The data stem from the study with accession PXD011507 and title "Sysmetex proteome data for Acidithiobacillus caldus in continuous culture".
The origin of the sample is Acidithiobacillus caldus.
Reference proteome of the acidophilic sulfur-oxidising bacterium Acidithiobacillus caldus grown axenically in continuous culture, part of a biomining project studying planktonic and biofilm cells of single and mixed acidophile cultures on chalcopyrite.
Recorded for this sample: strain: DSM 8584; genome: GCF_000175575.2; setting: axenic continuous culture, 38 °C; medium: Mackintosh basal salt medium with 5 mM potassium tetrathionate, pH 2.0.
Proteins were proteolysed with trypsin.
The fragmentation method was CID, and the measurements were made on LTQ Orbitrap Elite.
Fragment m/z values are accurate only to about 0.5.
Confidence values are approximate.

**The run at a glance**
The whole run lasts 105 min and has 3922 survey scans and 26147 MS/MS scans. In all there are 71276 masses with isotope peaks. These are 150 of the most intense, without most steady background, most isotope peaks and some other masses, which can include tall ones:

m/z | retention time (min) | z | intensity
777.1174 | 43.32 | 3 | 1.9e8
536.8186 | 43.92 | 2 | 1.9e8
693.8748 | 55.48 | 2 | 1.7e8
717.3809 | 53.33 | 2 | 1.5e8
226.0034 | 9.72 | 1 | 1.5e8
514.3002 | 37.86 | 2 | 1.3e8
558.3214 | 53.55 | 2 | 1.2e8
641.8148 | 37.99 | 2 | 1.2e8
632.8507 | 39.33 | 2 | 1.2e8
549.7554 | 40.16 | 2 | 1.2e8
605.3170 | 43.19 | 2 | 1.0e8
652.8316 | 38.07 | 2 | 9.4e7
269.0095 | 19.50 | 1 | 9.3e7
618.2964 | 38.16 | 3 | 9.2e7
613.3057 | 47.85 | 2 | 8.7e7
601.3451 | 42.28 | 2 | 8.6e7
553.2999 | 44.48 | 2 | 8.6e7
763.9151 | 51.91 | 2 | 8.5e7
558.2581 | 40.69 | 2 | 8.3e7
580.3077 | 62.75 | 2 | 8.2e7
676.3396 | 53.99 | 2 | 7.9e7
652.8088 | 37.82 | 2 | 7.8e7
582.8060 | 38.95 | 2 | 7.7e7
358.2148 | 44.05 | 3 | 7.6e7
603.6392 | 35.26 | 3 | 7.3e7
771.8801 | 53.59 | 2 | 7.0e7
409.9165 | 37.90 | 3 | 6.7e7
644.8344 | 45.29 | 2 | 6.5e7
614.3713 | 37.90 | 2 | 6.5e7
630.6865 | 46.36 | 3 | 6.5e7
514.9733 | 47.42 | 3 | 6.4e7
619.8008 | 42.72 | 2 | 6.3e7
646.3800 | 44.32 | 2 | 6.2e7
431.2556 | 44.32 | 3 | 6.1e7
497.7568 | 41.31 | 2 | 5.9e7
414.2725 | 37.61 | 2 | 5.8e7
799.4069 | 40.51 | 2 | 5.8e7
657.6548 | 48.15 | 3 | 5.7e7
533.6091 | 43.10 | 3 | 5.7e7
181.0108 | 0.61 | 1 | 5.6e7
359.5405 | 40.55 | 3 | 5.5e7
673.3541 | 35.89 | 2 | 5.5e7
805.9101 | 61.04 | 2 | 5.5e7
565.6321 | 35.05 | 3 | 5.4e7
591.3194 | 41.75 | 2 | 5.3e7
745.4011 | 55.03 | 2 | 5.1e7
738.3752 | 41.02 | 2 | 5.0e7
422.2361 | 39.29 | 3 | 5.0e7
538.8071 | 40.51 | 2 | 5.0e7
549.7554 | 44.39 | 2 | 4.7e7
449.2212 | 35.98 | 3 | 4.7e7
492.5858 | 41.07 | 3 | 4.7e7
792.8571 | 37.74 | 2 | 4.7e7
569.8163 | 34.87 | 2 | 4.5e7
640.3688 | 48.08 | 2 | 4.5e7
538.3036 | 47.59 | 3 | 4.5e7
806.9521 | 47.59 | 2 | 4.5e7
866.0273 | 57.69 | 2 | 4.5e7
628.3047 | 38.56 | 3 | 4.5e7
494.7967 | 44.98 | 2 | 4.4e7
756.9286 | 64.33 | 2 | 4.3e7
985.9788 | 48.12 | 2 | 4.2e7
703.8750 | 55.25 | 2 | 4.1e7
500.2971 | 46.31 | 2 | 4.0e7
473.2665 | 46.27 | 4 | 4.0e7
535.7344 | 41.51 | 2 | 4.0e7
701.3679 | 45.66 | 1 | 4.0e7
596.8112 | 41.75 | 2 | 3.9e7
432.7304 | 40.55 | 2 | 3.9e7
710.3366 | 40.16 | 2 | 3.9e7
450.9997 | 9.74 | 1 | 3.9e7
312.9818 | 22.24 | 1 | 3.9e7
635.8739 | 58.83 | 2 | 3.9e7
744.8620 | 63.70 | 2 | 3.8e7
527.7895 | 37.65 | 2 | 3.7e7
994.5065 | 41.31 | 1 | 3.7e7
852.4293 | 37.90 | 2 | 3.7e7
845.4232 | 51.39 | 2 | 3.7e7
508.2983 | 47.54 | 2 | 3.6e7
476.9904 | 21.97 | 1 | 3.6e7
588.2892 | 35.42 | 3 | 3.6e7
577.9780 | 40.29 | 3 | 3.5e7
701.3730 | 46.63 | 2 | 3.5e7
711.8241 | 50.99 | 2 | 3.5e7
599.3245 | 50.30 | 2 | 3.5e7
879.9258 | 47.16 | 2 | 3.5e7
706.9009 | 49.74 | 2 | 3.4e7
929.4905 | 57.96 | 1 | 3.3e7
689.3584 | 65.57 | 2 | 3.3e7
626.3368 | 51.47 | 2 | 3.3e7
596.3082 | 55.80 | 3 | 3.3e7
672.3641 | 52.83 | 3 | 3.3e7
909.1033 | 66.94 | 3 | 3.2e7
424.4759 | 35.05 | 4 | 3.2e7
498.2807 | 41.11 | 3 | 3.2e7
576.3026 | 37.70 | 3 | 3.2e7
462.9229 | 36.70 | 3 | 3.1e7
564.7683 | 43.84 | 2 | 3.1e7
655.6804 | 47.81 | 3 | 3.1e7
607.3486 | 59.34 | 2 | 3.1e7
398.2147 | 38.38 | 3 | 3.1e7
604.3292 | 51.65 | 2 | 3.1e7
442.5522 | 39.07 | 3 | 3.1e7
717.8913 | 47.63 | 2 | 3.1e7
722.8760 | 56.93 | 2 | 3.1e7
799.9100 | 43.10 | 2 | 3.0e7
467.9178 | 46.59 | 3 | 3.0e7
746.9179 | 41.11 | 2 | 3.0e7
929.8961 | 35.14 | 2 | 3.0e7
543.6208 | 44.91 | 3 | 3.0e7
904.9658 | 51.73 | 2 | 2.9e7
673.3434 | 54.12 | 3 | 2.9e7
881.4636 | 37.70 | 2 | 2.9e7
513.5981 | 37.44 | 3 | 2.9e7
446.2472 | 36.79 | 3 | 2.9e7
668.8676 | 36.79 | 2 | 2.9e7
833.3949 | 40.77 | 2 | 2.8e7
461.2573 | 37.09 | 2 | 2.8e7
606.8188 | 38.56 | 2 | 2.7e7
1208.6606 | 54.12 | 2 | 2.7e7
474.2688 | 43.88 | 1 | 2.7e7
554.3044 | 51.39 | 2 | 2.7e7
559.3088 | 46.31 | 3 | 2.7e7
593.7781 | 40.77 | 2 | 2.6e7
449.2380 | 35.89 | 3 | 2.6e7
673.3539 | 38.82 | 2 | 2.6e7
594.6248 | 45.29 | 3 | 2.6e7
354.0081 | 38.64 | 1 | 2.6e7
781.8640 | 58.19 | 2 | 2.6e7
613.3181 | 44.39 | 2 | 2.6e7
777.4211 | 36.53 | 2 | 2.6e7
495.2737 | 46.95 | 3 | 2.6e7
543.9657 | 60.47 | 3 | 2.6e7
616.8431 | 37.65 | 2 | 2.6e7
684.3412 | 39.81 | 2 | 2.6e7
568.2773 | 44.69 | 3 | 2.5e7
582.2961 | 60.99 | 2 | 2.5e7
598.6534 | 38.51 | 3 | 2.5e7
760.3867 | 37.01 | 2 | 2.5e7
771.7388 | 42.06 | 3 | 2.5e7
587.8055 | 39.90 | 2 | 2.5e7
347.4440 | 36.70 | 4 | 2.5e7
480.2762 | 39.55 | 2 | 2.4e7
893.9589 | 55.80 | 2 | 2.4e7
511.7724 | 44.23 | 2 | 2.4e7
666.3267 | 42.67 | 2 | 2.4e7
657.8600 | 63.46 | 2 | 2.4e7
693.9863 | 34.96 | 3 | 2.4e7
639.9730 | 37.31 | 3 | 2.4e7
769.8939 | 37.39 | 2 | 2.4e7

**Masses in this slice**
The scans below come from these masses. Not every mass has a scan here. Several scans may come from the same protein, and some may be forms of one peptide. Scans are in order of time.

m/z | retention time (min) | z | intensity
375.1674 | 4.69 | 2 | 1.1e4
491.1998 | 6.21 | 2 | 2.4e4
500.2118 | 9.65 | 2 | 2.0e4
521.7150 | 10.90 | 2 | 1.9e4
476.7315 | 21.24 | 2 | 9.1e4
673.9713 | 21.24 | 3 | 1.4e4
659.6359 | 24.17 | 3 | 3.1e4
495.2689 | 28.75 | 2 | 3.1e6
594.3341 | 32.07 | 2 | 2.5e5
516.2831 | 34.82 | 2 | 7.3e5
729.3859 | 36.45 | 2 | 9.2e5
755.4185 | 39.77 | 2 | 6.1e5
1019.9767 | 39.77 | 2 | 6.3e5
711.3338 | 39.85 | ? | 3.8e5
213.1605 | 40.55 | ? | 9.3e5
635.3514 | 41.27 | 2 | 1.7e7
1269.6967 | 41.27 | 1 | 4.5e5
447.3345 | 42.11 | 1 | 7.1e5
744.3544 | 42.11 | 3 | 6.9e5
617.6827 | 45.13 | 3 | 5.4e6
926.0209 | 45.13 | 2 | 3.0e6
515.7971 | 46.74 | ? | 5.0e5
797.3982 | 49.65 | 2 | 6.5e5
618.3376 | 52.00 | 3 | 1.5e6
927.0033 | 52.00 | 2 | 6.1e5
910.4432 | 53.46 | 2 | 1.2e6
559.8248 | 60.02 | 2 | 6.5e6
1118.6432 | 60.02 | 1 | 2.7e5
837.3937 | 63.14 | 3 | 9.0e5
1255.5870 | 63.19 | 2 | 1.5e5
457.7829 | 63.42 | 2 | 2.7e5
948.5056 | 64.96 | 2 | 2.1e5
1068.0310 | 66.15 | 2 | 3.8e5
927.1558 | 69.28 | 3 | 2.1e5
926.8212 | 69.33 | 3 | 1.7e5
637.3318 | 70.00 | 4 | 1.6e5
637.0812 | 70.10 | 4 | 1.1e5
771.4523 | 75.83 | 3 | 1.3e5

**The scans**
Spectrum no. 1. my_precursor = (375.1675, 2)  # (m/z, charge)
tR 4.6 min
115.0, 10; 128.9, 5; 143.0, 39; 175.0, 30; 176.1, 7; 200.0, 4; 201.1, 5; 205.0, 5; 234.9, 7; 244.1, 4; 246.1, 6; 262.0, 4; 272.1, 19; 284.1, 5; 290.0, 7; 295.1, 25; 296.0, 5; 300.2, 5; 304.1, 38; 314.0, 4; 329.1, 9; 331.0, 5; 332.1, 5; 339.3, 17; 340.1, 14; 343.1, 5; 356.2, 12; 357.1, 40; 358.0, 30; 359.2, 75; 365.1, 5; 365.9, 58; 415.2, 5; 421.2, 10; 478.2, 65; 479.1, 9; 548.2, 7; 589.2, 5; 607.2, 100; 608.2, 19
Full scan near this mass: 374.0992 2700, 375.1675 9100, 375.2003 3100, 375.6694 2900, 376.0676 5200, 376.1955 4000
Assignments: y1 +R (175.0), y2 +D (290.0), y3 +M (421.2), y4 +G (478.2), y5 +E (607.2), y5++ (304.1), b2 +AA (143.0), b3 +E (272.1), b4 +G (329.1), y5-H2O (589.2), y5-H2O++ (295.1), a2 (115.0), a3 (244.1), precursor-H2O++ (365.9), y4 iso1 (479.1), y5 iso1 (608.2)
Peptide matches:
1) AAEGMDR	99%

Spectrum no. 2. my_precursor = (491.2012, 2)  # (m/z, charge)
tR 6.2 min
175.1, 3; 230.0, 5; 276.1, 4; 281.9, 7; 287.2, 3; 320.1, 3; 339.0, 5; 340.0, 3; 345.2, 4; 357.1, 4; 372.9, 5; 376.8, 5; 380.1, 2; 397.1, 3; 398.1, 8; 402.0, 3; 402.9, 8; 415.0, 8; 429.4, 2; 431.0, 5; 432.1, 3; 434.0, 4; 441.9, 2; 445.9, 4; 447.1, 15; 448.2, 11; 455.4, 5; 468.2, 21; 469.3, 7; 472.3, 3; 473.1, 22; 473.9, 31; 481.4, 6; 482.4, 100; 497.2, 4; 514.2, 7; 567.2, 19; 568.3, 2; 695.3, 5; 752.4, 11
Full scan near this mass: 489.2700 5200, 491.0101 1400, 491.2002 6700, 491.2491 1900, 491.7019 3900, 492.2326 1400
Assignments: no ion series assigned
Peptide matches: no reliable match

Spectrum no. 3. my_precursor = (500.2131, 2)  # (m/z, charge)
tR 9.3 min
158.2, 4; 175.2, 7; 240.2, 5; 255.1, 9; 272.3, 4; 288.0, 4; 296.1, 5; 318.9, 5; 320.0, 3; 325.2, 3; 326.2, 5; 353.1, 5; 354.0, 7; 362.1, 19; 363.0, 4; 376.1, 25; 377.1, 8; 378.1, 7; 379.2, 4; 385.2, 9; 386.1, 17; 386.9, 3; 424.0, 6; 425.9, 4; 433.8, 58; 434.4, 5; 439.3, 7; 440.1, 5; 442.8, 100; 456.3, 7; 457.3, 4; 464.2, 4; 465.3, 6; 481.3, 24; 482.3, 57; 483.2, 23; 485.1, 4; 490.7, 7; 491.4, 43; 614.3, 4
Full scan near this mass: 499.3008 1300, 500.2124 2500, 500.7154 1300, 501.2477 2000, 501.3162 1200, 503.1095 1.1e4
Assignments: y3 +HDD (386.1), b3 +DIR (385.2), b6 +DGG (614.3), b7++ +H (376.1), b4-H2O (482.3), b8++ or y8-H2O++ (433.8), y8++ or y4 (442.8), precursor-H2O++ (491.4), y3 iso1 (386.9)
Peptide matches:
1) DIRDGGHDD	50%

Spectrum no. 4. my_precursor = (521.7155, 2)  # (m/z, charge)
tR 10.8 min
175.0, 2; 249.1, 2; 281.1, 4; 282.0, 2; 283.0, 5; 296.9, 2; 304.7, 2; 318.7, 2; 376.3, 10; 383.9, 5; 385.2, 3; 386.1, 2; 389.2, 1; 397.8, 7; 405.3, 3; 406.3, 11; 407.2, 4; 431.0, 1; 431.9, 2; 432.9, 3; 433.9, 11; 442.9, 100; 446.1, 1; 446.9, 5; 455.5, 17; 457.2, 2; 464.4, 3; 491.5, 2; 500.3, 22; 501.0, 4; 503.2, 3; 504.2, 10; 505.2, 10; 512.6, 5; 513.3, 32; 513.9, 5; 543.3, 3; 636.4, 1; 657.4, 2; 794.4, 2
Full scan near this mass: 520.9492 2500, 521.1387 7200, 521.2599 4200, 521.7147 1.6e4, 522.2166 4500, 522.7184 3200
Assignments: no ion series assigned
Peptide matches: no peptide assigned

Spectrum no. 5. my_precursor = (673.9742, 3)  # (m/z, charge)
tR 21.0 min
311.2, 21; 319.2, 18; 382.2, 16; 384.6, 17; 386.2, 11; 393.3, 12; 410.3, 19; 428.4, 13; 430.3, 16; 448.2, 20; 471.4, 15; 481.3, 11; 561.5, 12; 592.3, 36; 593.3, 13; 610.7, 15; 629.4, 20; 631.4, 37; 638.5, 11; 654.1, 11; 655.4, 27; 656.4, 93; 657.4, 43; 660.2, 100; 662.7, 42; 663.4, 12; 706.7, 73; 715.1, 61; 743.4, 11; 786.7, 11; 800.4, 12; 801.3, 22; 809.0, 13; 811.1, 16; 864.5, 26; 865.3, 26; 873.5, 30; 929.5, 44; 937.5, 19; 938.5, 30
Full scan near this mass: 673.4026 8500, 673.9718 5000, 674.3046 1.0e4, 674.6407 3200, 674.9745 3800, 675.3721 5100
Assignments: y5 (592.3), y8 +SAD (865.3), y10++ +QQ (561.5), y14++ (811.1), b6++ (393.3), b12++ (715.1), b13++ +G (743.4), b14++ +M (809.0), b16++ +QE (937.5), b3-H2O (382.2), y3-H2O or b9+++ (386.2), y5 iso1 (593.3)
Peptide matches:
1) (carb)-ARENRDNQQSADGMQEK	75%

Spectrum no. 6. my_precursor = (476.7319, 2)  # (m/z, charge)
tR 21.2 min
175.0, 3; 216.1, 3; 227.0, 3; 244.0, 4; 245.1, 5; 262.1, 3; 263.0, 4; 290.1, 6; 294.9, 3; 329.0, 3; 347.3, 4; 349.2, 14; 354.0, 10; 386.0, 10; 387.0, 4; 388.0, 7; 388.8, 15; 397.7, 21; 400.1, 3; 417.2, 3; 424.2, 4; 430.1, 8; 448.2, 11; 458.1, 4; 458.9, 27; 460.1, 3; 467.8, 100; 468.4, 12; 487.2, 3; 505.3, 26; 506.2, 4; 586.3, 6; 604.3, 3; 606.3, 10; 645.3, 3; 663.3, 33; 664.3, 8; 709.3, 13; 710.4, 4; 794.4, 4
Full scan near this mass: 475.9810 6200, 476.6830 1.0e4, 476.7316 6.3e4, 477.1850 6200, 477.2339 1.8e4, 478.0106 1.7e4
Assignments: y1 +R (175.0), y3 +SS (349.2), y6 +TGV (606.3), y7 +G (663.3), y8 +M (794.4), y8++ (397.7), b3 +TGM (290.1), b4 +G (347.3), b7 +TGV (604.3), y2-NH3 (245.1), y7-H2O (645.3), y8-H2O++ (388.8), b7-H2O (586.3), b5 or y4 (448.2), y5 or b6 (505.3), precursor-H2O++ (467.8), y7 iso1 (664.3)
Peptide matches:
1) TGMGTGVSSR	99%

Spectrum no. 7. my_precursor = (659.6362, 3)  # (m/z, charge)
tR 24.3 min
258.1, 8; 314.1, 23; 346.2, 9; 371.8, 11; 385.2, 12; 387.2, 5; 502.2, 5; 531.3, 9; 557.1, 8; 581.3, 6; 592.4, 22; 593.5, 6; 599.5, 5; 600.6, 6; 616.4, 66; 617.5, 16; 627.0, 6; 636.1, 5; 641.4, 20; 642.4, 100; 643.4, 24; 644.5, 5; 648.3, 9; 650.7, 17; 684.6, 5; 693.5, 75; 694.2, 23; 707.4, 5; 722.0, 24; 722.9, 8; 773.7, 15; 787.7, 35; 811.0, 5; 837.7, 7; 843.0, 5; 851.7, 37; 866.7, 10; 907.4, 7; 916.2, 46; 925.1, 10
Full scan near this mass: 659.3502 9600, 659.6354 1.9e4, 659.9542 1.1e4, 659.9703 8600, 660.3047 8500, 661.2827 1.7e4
Assignments: y5 (592.4), y6 +D (707.4), y14++ (811.0), b5++ (314.1), b9++ (557.1), b10++ +S (600.6), b12++ +AD (693.5), b13++ +G (722.0), b14++ +M (787.7), b15++ +Q (851.7), b16++ +E (916.2), y2-H2O (258.1), y3-NH3 (387.2), b6++ or b9+++ (371.8), y5 iso1 (593.5)
Peptide matches:
1) ARENRDNQQSADGMQEK	99%

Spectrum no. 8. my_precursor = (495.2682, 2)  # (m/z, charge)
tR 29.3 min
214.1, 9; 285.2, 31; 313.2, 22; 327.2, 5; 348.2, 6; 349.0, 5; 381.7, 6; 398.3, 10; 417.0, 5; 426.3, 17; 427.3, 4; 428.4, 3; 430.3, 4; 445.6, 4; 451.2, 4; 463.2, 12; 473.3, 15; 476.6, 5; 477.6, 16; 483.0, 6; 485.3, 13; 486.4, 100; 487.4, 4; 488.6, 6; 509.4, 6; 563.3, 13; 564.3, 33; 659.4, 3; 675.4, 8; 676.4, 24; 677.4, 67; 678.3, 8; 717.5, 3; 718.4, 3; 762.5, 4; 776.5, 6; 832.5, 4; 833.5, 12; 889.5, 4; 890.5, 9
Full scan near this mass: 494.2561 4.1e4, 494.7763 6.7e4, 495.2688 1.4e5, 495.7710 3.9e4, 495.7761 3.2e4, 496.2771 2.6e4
Assignments: y6 (762.5), y6++ (381.7), y7 +A (833.5), b4 (485.3), precursor-H2O++ (486.4)
Peptide matches:
1) RAQESRSR	25%

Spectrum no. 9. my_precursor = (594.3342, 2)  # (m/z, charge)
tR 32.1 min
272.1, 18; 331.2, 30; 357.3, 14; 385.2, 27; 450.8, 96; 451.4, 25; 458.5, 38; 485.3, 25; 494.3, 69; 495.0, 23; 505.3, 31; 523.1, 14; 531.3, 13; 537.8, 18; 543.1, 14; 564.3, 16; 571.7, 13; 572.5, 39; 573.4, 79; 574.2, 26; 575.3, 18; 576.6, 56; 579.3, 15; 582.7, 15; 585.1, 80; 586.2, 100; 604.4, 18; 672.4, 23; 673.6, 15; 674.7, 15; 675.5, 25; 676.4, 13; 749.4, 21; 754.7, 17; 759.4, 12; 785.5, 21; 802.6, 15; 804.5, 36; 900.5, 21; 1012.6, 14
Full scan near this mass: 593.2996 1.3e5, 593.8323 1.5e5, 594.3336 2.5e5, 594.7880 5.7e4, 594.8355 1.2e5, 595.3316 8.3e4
Assignments: y4 (505.3), y5 +V (604.4), y6 +A (675.5), y8 +PQ (900.5), y8++ (450.8), y9++ +S (494.3), y10++ +S (537.8), b4 (385.2), y7-H2O (785.5), a4 (357.3), a5 or y9-H2O++ (485.3), precursor-H2O++ (585.1), precursor-NH3++ (586.2), y6 iso1 (676.4)
Peptide matches:
1) LSSPQAVAMKR	99%

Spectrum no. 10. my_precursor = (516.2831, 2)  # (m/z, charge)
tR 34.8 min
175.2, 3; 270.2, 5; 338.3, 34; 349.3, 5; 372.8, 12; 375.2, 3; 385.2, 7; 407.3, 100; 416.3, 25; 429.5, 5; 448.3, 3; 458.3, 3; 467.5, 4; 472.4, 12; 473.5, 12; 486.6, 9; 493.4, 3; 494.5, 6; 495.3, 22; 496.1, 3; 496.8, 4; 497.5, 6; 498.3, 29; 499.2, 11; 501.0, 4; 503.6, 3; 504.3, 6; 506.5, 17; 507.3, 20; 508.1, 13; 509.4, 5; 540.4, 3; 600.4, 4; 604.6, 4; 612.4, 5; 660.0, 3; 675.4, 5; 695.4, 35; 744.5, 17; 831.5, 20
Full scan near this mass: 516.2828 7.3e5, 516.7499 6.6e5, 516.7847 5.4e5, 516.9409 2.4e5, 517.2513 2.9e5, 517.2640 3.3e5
Compared with scan 9, the neutral mass is about 156.10 Da lighter. Recurring here: scan 9's b4. Shifted by that mass, divided by the ion's charge: that scan's y4 to 349.3 (y3 here), y5 to 448.3 (y4 here), y8 to 744.5 (y7 here), y8++ to 372.8 (y7++ here), y9++ to 416.3 (y8++ here).
Assignments: y3 +AMK (349.3), y4 +V (448.3), y7 +PQA (744.5), y7++ (372.8), y8 +S (831.5), y8++ (416.3), b4 (385.2), y8-H2O++ (407.3), b3-H2O (270.2), b5-H2O (495.3), precursor-H2O++ (507.3), b5-H2O iso1 (496.1)
Peptide matches:
1) LSSPQAVAMK	99%

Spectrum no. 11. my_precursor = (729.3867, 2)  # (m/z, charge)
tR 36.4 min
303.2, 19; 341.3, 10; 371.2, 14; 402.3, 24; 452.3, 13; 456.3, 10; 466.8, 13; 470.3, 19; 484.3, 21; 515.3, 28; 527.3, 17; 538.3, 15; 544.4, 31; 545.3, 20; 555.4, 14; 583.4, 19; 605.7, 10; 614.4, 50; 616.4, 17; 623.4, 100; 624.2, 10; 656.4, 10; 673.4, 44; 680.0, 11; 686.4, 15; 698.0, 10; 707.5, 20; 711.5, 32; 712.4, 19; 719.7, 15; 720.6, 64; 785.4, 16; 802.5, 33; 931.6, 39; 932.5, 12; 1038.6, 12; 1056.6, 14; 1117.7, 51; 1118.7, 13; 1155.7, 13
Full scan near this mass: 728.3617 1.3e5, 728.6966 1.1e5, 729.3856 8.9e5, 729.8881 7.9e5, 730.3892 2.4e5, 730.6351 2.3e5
Assignments: y2 +QR (303.2), y3 +V (402.3), y4 +L (515.3), y5 +T (616.4), y6 +G (673.4), y7 +E (802.5), y8 +E (931.6), y10 +GE (1117.7), y11++ +Q (623.4), y12++ +L (680.0), b3 +VLQ (341.3), b5 +GE (527.3), b6 +E (656.4), b7 +E (785.4), b10 +GTL (1056.6), b11 +V (1155.7), y11-H2O++ (614.4), b10-H2O (1038.6), precursor-H2O++ (720.6), y8 iso1 (932.5), y10 iso1 (1118.7)
Peptide matches:
1) VLQGEEEGTLVQR	99%

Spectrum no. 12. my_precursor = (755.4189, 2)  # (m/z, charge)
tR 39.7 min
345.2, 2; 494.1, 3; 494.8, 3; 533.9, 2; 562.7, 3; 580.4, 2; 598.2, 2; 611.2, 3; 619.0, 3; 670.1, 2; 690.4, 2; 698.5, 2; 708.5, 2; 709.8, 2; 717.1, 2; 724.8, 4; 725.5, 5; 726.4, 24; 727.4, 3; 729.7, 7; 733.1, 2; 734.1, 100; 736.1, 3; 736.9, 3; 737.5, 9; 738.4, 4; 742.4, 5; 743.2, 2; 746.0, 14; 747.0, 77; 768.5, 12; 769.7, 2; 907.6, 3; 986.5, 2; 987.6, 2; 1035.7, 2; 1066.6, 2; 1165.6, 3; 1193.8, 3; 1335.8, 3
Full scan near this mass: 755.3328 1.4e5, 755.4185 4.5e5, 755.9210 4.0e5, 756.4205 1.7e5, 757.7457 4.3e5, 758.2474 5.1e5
Assignments: y3 +LGR (345.2), y7 (768.5), y10++ +AQR (562.7), y12++ +QS (670.1), b7 (742.4), b10 +PNL (1066.6), b11 +V (1165.6), b13 +LG (1335.8), y8-NH3 (907.6), y9-NH3 (1035.7), y11-NH3 (1193.8), b7-NH3 (725.5), precursor-H2O++ (746.0), b7 iso1 (743.2), y7 iso1 (769.7)
Peptide matches:
1) (carb)-AGQSAQRPNLVLGR	85%

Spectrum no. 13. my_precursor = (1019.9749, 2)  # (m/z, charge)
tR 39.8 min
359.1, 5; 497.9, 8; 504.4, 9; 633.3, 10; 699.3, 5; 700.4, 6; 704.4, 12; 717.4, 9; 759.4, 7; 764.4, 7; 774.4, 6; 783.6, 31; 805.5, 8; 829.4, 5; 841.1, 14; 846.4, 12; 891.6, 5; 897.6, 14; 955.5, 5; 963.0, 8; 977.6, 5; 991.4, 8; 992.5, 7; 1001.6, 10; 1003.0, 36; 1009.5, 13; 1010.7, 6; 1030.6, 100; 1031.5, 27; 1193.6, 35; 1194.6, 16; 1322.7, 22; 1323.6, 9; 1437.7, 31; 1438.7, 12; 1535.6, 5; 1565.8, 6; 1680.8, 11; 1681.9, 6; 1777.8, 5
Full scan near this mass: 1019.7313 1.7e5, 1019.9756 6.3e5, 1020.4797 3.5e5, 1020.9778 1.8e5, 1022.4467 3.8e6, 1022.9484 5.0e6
Assignments: y4 (504.4), y5 +E (633.3), y6 +A (704.4), y7 +T (805.5), y9 +PQ (1030.6), y10 +Y (1193.6), y11 +E (1322.7), y12 +D (1437.7), y13 +K (1565.8), y13++ (783.6), y14 +D (1680.8), y14++ (841.1), y15++ +I (897.6), y16++ +M (963.0), b3 +NMI (359.1), b6 +DKD (717.4), b7 +E (846.4), b8 +Y (1009.5), b13 (1535.6), b15 +IE (1777.8), y13-H2O++ (774.4), b6-H2O (699.3), b6-NH3 (700.4), b7-NH3 (829.4), b8-H2O (991.4), b13-H2O++ (759.4), y9 iso1 (1031.5), y10 iso1 (1194.6), y11 iso1 (1323.6), y12 iso1 (1438.7), y14 iso1 (1681.9)
Peptide matches:
1) NMIDKDEYPQTAEIESR	99%

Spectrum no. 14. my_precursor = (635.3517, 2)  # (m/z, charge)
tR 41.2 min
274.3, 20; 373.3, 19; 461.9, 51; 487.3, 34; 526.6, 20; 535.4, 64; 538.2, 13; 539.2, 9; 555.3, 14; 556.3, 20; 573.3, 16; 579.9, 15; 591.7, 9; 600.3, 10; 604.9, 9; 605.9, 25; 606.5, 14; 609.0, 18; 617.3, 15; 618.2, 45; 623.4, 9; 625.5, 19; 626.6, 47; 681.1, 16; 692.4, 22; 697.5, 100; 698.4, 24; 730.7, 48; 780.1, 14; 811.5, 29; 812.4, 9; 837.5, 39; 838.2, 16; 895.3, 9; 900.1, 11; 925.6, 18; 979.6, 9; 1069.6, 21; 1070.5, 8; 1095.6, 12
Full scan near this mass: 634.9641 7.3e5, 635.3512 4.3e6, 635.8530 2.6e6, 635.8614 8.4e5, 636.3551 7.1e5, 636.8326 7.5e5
Assignments: y2 +VR (274.3), y3 +V (373.3), y4 +N (487.3), y5 +I (600.3), y6 +P (697.5), y7 +N (811.5), y8 +N (925.6), y10 +GS (1069.6), y10++ (535.4), b6 (573.3), b11 (1095.6), b6-H2O (555.3), b6-NH3 (556.3), b10-NH3 (979.6), precursor-H2O++ (626.6), y6 iso1 (698.4), y7 iso1 (812.4), y10 iso1 (1070.5)
Peptide matches:
1) SLGSNNPINVVR	99%

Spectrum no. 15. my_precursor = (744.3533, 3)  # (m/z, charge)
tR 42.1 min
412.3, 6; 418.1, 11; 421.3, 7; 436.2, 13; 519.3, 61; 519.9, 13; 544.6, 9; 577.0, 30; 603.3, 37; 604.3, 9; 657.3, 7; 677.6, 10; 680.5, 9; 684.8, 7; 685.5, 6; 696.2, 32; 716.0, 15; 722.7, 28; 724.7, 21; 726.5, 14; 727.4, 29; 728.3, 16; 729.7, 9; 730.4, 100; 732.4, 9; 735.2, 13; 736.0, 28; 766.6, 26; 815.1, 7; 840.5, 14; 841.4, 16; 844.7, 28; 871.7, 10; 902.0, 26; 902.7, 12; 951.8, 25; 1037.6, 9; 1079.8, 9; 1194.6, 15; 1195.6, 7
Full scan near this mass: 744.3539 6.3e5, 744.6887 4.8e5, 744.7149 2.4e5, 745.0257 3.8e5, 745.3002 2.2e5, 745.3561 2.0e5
Assignments: y5 (603.3), y7 +TH (841.4), y7++ (421.3), y9 +PV (1037.6), y9++ (519.3), y10++ +D (577.0), y12++ +TD (684.8), y13++ +Y (766.6), y15++ +GV (844.7), y16++ +D (902.0), y17++ +V (951.8), y18+++ +K (677.6), b11 (1194.6), b13++ +PV (696.2), b15++ +TH (815.1), b4-NH3 (412.3), y14+++ or b5 (544.6), y5 iso1 (604.3), b11 iso1 (1195.6)
Peptide matches:
1) (carb)-GTKVDGVYTDDPVTHPEAMR	35%

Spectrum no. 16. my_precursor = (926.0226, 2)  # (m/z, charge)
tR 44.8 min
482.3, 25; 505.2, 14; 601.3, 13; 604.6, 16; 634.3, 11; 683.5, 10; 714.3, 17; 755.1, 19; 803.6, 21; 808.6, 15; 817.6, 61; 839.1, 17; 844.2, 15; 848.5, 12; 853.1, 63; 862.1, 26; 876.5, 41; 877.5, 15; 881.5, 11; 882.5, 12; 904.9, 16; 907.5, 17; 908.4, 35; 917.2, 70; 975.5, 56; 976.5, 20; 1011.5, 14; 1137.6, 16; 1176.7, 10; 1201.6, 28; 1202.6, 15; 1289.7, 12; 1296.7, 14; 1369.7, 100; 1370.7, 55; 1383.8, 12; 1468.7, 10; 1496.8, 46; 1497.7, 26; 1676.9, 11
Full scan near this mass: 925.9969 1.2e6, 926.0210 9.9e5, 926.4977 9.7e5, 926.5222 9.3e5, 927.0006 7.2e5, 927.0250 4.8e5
Assignments: y11 (975.5), y13 +PE (1201.6), y13++ (601.3), y15 +PA (1369.7), b4 (482.3), b8 (876.5), b12 (1176.7), b13 +I (1289.7), b18 (1676.9), b18++ (839.1), a8 (848.5), precursor-H2O++ (917.2), b8 iso1 (877.5), y11 iso1 (976.5), y13 iso1 (1202.6), y15 iso1 (1370.7)
Peptide matches:
1) VILRPAPEGSGVIAGGAMR	90%

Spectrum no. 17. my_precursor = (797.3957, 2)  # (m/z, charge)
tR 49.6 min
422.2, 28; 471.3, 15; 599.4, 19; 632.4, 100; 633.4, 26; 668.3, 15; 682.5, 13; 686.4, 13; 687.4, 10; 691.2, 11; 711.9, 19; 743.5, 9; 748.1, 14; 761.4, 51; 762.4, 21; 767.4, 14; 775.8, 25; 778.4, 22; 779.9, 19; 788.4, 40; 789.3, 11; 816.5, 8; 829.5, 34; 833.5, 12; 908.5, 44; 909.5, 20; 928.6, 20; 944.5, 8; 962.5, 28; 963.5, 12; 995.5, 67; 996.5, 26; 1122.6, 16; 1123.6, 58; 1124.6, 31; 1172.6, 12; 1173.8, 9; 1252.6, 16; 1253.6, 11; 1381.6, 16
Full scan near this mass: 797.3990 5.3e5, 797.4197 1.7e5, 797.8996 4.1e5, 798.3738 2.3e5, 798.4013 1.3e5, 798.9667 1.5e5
Assignments: y4 (422.2), y6 +PI (632.4), y7 +E (761.4), y8 +F (908.5), y9 +S (995.5), y10 +Q (1123.6), y11 +E (1252.6), y12 +E (1381.6), y12++ (691.2), y13++ +L (748.1), b4 (471.3), b5 +Q (599.4), b6 +S (686.4), b7 +F (833.5), b8 +E (962.5), b10 +PI (1172.6), y7-H2O (743.5), b6-H2O (668.3), b7-NH3 (816.5), b8-H2O (944.5), precursor-H2O++ (788.4), y6 iso1 (633.4), y7 iso1 (762.4), y8 iso1 (909.5), b8 iso1 (963.5), y9 iso1 (996.5), y10 iso1 (1124.6), b10 iso1 (1173.8), y11 iso1 (1253.6)
Peptide matches:
1) VLEEQSFEPIGSMK	99%

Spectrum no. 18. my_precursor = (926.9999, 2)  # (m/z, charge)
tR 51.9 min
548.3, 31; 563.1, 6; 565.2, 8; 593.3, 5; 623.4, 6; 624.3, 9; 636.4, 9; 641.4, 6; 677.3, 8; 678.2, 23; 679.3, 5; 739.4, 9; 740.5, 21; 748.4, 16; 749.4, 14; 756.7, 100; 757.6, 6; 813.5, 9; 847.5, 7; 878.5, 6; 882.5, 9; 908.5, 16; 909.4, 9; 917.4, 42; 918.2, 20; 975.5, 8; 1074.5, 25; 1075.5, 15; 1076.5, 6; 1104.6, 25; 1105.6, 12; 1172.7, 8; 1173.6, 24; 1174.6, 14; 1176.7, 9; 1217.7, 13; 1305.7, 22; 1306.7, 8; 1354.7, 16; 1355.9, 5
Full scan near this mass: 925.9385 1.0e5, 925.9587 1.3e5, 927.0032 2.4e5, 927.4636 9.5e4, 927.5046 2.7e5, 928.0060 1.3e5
Assignments: y4 (548.3), y5 +E (677.3), y6 +A (748.4), y7 +V (847.5), y8 +Q (975.5), y9 +E (1104.6), y10 +I (1217.7), y11 +H (1354.7), y11++ (678.2), y14++ +SAL (813.5), b6 (636.4), b7 +I (749.4), b8 +E (878.5), b11 +QVA (1176.7), b12 +E (1305.7), b12 iso1 (1306.7), y11 iso1 (1355.9)
Peptide matches:
1) VQSALHIEQVAEPYIR	99%

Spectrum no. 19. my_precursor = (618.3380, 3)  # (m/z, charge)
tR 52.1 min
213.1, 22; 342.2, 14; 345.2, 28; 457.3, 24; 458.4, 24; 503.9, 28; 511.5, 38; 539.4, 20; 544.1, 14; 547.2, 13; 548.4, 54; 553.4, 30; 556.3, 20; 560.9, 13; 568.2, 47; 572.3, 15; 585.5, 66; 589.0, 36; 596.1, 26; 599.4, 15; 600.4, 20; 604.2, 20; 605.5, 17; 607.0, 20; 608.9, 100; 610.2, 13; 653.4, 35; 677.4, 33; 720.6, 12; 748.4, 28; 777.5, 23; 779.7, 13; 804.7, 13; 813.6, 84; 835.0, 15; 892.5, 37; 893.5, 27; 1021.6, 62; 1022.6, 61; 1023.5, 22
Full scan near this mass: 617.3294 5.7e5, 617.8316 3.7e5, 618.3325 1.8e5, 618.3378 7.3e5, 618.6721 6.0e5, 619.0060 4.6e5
The same neutral mass as scan 18, at another charge and at about the same time. Recurring here: that scan's y4, y5, y6 and y14++.
Assignments: y4 (548.4), y5 +E (677.4), y6 +A (748.4), y14++ (813.6), y15+++ +Q (585.5), b9++ (503.9), b11++ +VA (589.0), b12++ +E (653.4), y10-H2O++ (600.4)
Peptide matches:
1) VQSALHIEQVAEPYIR	90%

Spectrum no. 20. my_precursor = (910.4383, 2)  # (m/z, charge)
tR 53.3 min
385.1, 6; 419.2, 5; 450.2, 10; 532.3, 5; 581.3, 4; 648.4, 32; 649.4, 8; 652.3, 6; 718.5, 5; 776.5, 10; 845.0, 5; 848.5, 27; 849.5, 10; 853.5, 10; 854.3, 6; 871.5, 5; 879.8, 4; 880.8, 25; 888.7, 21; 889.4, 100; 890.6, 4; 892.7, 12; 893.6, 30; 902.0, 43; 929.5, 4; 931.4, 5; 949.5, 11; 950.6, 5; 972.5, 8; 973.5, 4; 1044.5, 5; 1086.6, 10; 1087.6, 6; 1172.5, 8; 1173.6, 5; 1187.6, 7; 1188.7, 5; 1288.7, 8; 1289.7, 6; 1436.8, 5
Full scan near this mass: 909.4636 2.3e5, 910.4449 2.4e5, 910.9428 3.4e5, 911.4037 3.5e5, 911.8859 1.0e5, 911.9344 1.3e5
Assignments: y6 (648.4), y7 +Q (776.5), y8 +L (889.4), b8 (931.4), b9 +L (1044.5), b10 +Q (1172.5), y8-H2O (871.5), b3-NH3 (385.1), y6 iso1 (649.4), y8 iso1 (890.6), b10 iso1 (1173.6)
Peptide matches:
1) SWQEEDGVLQPAFASR	90%

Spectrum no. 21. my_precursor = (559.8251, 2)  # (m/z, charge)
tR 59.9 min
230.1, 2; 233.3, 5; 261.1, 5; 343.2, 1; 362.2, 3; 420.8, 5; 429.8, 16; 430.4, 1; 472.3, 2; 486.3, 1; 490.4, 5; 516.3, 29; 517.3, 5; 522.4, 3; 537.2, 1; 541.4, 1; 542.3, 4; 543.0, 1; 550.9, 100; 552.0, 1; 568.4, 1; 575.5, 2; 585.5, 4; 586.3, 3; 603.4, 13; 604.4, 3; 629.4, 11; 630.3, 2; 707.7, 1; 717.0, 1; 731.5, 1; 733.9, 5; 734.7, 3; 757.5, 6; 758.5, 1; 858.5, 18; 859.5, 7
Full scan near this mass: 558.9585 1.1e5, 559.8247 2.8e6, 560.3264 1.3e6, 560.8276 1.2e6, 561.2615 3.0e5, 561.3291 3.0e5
Assignments: y4 (516.3), y5 +I (629.4), y6 +Q (757.5), y7 +T (858.5), y7++ (429.8), b2 +FL (261.1), b3 +T (362.2), b4 +Q (490.4), b5 +I (603.4), y7-H2O++ (420.8), b4-H2O (472.3), b5-H2O (585.5), a2 (233.3), precursor-H2O++ (550.9), y4 iso1 (517.3), b5 iso1 (604.4), y5 iso1 (630.3), y6 iso1 (758.5), y7 iso1 (859.5)
Peptide matches:
1) FLTQIPLMR	99%

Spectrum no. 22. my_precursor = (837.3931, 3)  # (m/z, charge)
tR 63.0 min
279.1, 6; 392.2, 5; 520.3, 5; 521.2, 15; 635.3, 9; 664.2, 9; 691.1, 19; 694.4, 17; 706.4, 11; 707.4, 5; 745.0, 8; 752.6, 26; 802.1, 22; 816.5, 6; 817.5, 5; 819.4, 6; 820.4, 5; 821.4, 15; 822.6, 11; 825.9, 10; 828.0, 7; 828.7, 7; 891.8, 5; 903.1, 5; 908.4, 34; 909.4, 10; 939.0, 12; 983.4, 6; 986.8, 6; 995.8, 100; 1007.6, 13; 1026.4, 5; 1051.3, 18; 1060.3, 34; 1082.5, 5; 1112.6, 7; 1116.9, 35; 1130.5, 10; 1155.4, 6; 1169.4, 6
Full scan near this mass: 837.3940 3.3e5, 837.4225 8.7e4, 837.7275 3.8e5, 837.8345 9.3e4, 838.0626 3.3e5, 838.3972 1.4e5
Assignments: y4 (520.3), y5 +D (635.3), y6 +A (706.4), y7 +D (821.4), y8 +S (908.4), y9 +V (1007.6), y12++ +PFE (691.1), y18+++ (664.2), y19++ +E (1060.3), y20++ +I (1116.9), y20+++ (745.0), b2 +MF (279.1), b3 +I (392.2), b4 +E (521.2), b10 (1130.5), b13++ +PFE (752.6), b14++ +V (802.1), b16++ +SD (903.1), y15-H2O++ (816.5), b18++ or y18++ (995.8), y6 iso1 (707.4), y8 iso1 (909.4)
Peptide matches:
1) MFIEPDKPGDPFEVSDADTMLR	90%

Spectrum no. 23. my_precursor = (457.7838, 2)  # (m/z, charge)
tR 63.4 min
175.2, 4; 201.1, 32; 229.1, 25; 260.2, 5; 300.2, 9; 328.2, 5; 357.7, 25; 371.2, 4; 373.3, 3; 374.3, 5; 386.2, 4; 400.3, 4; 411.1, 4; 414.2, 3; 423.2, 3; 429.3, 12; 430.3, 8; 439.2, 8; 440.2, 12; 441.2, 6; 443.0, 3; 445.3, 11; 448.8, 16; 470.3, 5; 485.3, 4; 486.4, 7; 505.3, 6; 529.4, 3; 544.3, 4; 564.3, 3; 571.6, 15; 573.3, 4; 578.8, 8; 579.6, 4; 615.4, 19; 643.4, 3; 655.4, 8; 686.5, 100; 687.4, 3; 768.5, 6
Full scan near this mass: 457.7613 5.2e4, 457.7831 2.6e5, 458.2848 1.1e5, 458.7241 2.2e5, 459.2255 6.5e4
Assignments: y2 +LK (260.2), y3 +L (373.3), y4 +L (486.4), y5 +E (615.4), y6 +A (686.5), y7++ +L (400.3), b2 +DL (229.1), b3 +A (300.2), b4 +E (429.3), b6 +LL (655.4), b7 +L (768.5), b4-H2O (411.1), a2 (201.1), precursor-H2O++ (448.8), y6 iso1 (687.4)
Peptide matches:
1) DLAELLLK	99%

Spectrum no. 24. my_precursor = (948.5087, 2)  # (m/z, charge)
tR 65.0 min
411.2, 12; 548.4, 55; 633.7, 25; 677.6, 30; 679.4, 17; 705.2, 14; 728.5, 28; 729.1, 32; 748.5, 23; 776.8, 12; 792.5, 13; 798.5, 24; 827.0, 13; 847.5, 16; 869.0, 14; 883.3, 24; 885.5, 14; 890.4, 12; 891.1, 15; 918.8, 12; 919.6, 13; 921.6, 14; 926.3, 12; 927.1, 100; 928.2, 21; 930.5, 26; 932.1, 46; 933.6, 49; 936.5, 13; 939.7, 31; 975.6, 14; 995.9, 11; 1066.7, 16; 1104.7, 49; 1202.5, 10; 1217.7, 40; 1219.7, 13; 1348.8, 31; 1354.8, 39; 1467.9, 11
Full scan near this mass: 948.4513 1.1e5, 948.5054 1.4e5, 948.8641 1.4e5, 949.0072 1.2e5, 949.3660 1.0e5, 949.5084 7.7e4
Relative to scan 18, the neutral mass is about 43.02 Da heavier. Recurring here: that scan's y4, y6, y7, y8, y9, y10 and y11. Moved by the same mass: that scan's b6 to 679.4, b7 to 792.5, b8 to 921.6, b11 to 1219.7, b12 to 1348.8.
Assignments: y4 (548.4), y6 +AE (748.5), y7 +V (847.5), y8 +Q (975.6), y9 +E (1104.7), y10 +I (1217.7), y11 +H (1354.8), y12 +L (1467.9), b6 (679.4), b7 +I (792.5), b8 +E (921.6), b11 +QVA (1219.7), b12 +E (1348.8), b4-H2O (411.2), precursor-H2O++ (939.7)
Peptide matches:
1) (carb)-VQSALHIEQVAEPYIR	80%

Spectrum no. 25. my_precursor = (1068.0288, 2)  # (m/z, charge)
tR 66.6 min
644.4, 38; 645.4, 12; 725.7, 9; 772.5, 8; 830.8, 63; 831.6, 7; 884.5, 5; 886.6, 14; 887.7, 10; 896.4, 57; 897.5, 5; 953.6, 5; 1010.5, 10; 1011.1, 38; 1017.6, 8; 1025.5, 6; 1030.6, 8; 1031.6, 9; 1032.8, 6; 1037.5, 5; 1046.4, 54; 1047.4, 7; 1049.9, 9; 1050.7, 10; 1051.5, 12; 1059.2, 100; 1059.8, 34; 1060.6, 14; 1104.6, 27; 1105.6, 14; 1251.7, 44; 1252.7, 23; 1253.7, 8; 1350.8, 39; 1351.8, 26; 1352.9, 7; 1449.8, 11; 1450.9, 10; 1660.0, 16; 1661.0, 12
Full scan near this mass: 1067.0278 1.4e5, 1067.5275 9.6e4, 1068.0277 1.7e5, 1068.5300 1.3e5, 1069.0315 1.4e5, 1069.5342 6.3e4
Assignments: y6 (644.4), y7 +K (772.5), y8 +N (886.6), y9 +M (1017.6), y10 +S (1104.6), y11 +F (1251.7), y12 +V (1350.8), y13 +V (1449.8), y13++ (725.7), y15 +PI (1660.0), y15++ (830.8), y16++ +M (896.4), y17++ +D (953.6), y18++ +N (1010.5), b8 (884.5), b9 +F (1031.6), precursor-H2O++ (1059.2), y6 iso1 (645.4), y8 iso1 (887.7), b9 iso1 (1032.8), y10 iso1 (1105.6), y11 iso1 (1252.7), y12 iso1 (1351.8), y13 iso1 (1450.9), y15 iso1 (1661.0)
Peptide matches:
1) DNDMPIVVFSMNKPGALMR	99%

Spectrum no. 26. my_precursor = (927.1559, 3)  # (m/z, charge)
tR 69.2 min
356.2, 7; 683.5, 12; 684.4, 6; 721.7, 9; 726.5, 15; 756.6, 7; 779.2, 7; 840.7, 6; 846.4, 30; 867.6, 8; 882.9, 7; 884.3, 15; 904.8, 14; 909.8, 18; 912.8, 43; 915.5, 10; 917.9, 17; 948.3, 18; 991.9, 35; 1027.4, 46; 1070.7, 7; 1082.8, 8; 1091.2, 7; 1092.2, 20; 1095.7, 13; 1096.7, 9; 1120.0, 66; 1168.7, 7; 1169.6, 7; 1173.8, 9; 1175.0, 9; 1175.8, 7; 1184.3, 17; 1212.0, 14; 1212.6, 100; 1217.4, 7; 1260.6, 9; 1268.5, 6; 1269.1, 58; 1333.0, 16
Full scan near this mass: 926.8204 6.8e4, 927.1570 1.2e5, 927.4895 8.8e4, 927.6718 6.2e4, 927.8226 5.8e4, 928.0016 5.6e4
Assignments: y12++ (721.7), y16++ (912.8), y17++ +A (948.3), y18++ +S (991.9), y19++ +A (1027.4), y21++ +GQ (1120.0), y22++ +Q (1184.3), y23++ +G (1212.6), y24++ +I (1269.1), y24+++ (846.4), y25++ +Q (1333.0), b3 +NQI (356.2), b7 (726.5), y22-H2O++ (1175.0), b9 or y15++ (884.3), b21++ or y20-H2O++ (1082.8), y24-NH3++ or y24-H2O++ (1260.6)
Peptide matches:
1) NQIGQGQASAGPLDEERDALIN(deam)LLQK	75%
2) NQIGQGQASAGPLDEERDALINLLQ(deam)K	15%

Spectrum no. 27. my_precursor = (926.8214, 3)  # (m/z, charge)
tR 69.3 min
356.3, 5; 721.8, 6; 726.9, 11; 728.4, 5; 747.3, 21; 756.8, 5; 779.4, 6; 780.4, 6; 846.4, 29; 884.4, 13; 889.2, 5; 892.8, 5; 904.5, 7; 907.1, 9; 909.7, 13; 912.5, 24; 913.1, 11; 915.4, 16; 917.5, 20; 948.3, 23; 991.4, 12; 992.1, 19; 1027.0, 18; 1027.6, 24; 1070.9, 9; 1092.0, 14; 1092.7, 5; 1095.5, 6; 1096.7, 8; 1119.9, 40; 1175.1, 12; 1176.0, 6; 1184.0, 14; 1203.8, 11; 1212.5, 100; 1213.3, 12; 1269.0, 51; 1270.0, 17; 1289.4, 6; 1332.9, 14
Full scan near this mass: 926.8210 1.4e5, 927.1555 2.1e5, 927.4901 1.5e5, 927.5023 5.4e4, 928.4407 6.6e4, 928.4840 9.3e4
Assignments: y6 (728.4), y9 +DAL (1027.6), y17++ (948.3), y18++ +S (991.4), y19++ +A (1027.0), y21++ +GQ (1119.9), y22++ +Q (1184.0), y23++ +G (1212.5), y24++ +I (1269.0), y24+++ (846.4), y25++ +Q (1332.9), y25+++ (889.2), b3 +NQI (356.3), b8-NH3 (780.4), b9 or y15++ (884.4), y8 or y16++ (912.5)
Peptide matches:
1) NQIGQGQASAGPLDEERDALINLLQK	99%

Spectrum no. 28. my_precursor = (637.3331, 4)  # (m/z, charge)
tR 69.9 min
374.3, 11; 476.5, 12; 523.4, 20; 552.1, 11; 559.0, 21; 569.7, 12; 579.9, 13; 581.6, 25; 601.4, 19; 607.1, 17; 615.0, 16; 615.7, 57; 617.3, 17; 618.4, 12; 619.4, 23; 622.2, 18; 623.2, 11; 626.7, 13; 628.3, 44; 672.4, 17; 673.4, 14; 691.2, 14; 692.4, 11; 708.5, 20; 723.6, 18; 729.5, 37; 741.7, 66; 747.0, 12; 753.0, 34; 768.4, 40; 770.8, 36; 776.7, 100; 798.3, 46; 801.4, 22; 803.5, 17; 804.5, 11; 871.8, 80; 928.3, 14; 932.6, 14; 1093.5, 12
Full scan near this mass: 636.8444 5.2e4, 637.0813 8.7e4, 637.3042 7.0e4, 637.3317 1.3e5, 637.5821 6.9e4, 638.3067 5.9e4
Assignments: y6 (708.5), y13++ (741.7), y14++ +L (798.3), y15++ +F (871.8), y16++ +L (928.3), y20++ (1093.5), y20+++ (729.5), y21+++ +A (753.0), b8 (691.2), b10++ or b5 (476.5), y15+++ or b12-H2O++ (581.6), y11++ or y16+++ (619.4), y22+++ or b22+++ (776.7)
Peptide matches:
1) FAAADGGTLFLDEISELSKPHQAK via the M+1 peak	90%

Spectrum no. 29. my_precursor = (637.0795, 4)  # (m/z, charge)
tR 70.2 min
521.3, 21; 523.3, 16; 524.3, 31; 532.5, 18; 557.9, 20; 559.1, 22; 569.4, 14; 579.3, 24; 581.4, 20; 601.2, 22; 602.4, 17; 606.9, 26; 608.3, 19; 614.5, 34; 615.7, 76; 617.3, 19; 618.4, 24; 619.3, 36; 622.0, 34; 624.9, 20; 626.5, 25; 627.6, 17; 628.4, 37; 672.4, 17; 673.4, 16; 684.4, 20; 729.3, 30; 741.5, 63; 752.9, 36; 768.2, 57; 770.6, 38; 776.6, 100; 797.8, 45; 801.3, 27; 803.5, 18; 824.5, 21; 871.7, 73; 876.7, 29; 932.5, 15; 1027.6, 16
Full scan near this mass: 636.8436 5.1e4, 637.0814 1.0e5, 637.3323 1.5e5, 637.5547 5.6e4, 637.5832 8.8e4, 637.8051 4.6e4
Assignments: y12++ (684.4), y13++ +D (741.5), y14++ +L (797.8), y15++ +F (871.7), y20+++ (729.3), y21+++ +A (752.9), y22+++ +A (776.6), b12-H2O++ or y15+++ (581.4), y16+++ or y11++ (619.3)
Peptide matches:
1) FAAADGGTLFLDEISELSKPHQAK	90%

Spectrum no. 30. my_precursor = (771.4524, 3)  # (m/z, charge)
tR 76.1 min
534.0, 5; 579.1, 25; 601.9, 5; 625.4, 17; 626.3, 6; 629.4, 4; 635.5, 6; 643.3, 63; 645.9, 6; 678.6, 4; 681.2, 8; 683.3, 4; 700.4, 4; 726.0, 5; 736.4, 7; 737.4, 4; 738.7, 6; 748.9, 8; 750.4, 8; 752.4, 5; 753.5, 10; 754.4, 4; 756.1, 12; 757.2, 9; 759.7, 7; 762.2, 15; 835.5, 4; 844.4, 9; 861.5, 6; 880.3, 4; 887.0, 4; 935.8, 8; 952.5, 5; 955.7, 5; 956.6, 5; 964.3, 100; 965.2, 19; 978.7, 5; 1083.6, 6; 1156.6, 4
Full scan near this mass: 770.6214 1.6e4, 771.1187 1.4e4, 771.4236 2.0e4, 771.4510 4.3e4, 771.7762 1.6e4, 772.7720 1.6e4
Assignments: no ion series assigned
Peptide matches: no peptide assigned

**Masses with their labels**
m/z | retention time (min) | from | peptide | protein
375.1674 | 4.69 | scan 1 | AAEGMDR | pyrH
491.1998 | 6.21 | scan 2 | unassigned | -
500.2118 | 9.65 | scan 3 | DIRDGGHDD (only a guess) | rpsE, if the peptide is right
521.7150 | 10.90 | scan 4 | unassigned | -
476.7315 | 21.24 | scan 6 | TGMGTGVSSR | Glutathione peroxidase (A0A1E7YVQ0)
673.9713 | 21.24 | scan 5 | (carb)-ARENRDNQQSADGMQEK (uncertain) | rpsE, if the peptide is right
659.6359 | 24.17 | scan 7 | ARENRDNQQSADGMQEK | rpsE
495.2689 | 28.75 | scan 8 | RAQESRSR (only a guess) | -
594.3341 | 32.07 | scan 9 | LSSPQAVAMKR | rpsE
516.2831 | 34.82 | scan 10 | LSSPQAVAMK | rpsE
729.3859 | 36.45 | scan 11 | VLQGEEEGTLVQR | pyrH
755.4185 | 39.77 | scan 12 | (carb)-AGQSAQRPNLVLGR | Glutamate decarboxylase (A0A1E7YY24)
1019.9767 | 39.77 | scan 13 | NMIDKDEYPQTAEIESR | Glutamate decarboxylase (A0A1E7YY24)
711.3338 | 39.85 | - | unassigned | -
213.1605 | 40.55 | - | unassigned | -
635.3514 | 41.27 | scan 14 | SLGSNNPINVVR | rpsE
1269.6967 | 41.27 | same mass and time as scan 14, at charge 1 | SLGSNNPINVVR | rpsE
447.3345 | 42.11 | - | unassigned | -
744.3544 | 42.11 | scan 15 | (carb)-GTKVDGVYTDDPVTHPEAMR (only a guess) | pyrH, if the peptide is right
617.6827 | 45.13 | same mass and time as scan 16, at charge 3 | VILRPAPEGSGVIAGGAMR | rpsE
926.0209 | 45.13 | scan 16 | VILRPAPEGSGVIAGGAMR | rpsE
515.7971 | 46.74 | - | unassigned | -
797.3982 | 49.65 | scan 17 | VLEEQSFEPIGSMK | Fis family transcriptional regulator (A0A1E7Z0F2)
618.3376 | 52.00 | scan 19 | VQSALHIEQVAEPYIR | pyrH
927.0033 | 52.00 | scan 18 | VQSALHIEQVAEPYIR | pyrH
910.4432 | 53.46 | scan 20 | SWQEEDGVLQPAFASR | Glutamate decarboxylase (A0A1E7YY24)
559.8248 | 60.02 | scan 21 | FLTQIPLMR | rpsE
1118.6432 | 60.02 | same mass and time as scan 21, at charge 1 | FLTQIPLMR | rpsE
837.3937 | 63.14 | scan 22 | MFIEPDKPGDPFEVSDADTMLR | Glutathione peroxidase (A0A1E7YVQ0)
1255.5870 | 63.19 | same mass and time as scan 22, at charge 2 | MFIEPDKPGDPFEVSDADTMLR | Glutathione peroxidase (A0A1E7YVQ0)
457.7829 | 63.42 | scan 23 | DLAELLLK | Glutamate decarboxylase (A0A1E7YY24)
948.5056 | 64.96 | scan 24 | (carb)-VQSALHIEQVAEPYIR (uncertain) | pyrH, if the peptide is right
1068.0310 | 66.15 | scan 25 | DNDMPIVVFSMNKPGALMR | pyrH
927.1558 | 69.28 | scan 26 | NQIGQGQASAGPLDEERDALIN(deam)LLQK (uncertain) | Fis family transcriptional regulator (A0A1E7Z0F2)
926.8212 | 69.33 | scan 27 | NQIGQGQASAGPLDEERDALINLLQK | Fis family transcriptional regulator (A0A1E7Z0F2)
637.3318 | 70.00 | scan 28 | FAAADGGTLFLDEISELSKPHQAK via the M+1 peak | Fis family transcriptional regulator (A0A1E7Z0F2)
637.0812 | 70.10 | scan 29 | FAAADGGTLFLDEISELSKPHQAK | Fis family transcriptional regulator (A0A1E7Z0F2)
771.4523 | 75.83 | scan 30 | unassigned | -

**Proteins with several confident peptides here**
- Scans 1, 11, 18, 19 and 25: 4 peptides of Uridylate kinase (pyrH, A0A1E7Z0Q3). These scans cover residues 65-71, 102-117 and 208-239 of its 242 residues. Scans 15 and 24 may belong here too.
- Scans 6 and 22: 2 peptides of Glutathione peroxidase (BAE30_08340, A0A1E7YVQ0). These scans cover residues 141-162 and 204-213 of its 247 residues.
- Scans 7, 9, 10, 14, 16 and 21: 6 peptides of Small ribosomal subunit protein uS5 (rpsE, A0A1E7YTW7). These scans cover residues 2-18, 74-82, 99-117, 132-143 and 152-162 of its 176 residues. Scans 3 and 5 may belong here too.
- Scans 12, 13, 20 and 23: 4 peptides of Glutamate decarboxylase (BAE30_04905, A0A1E7YY24). These scans cover residues 4-19, 81-97, 144-157 and 425-432 of its 458 residues.
- Scans 17, 26, 27, 28 and 29: 3 peptides of Fis family transcriptional regulator (BAE27_08445, A0A1E7Z0F2). These scans cover residues 231-254, 258-271 and 392-417 of its 451 residues.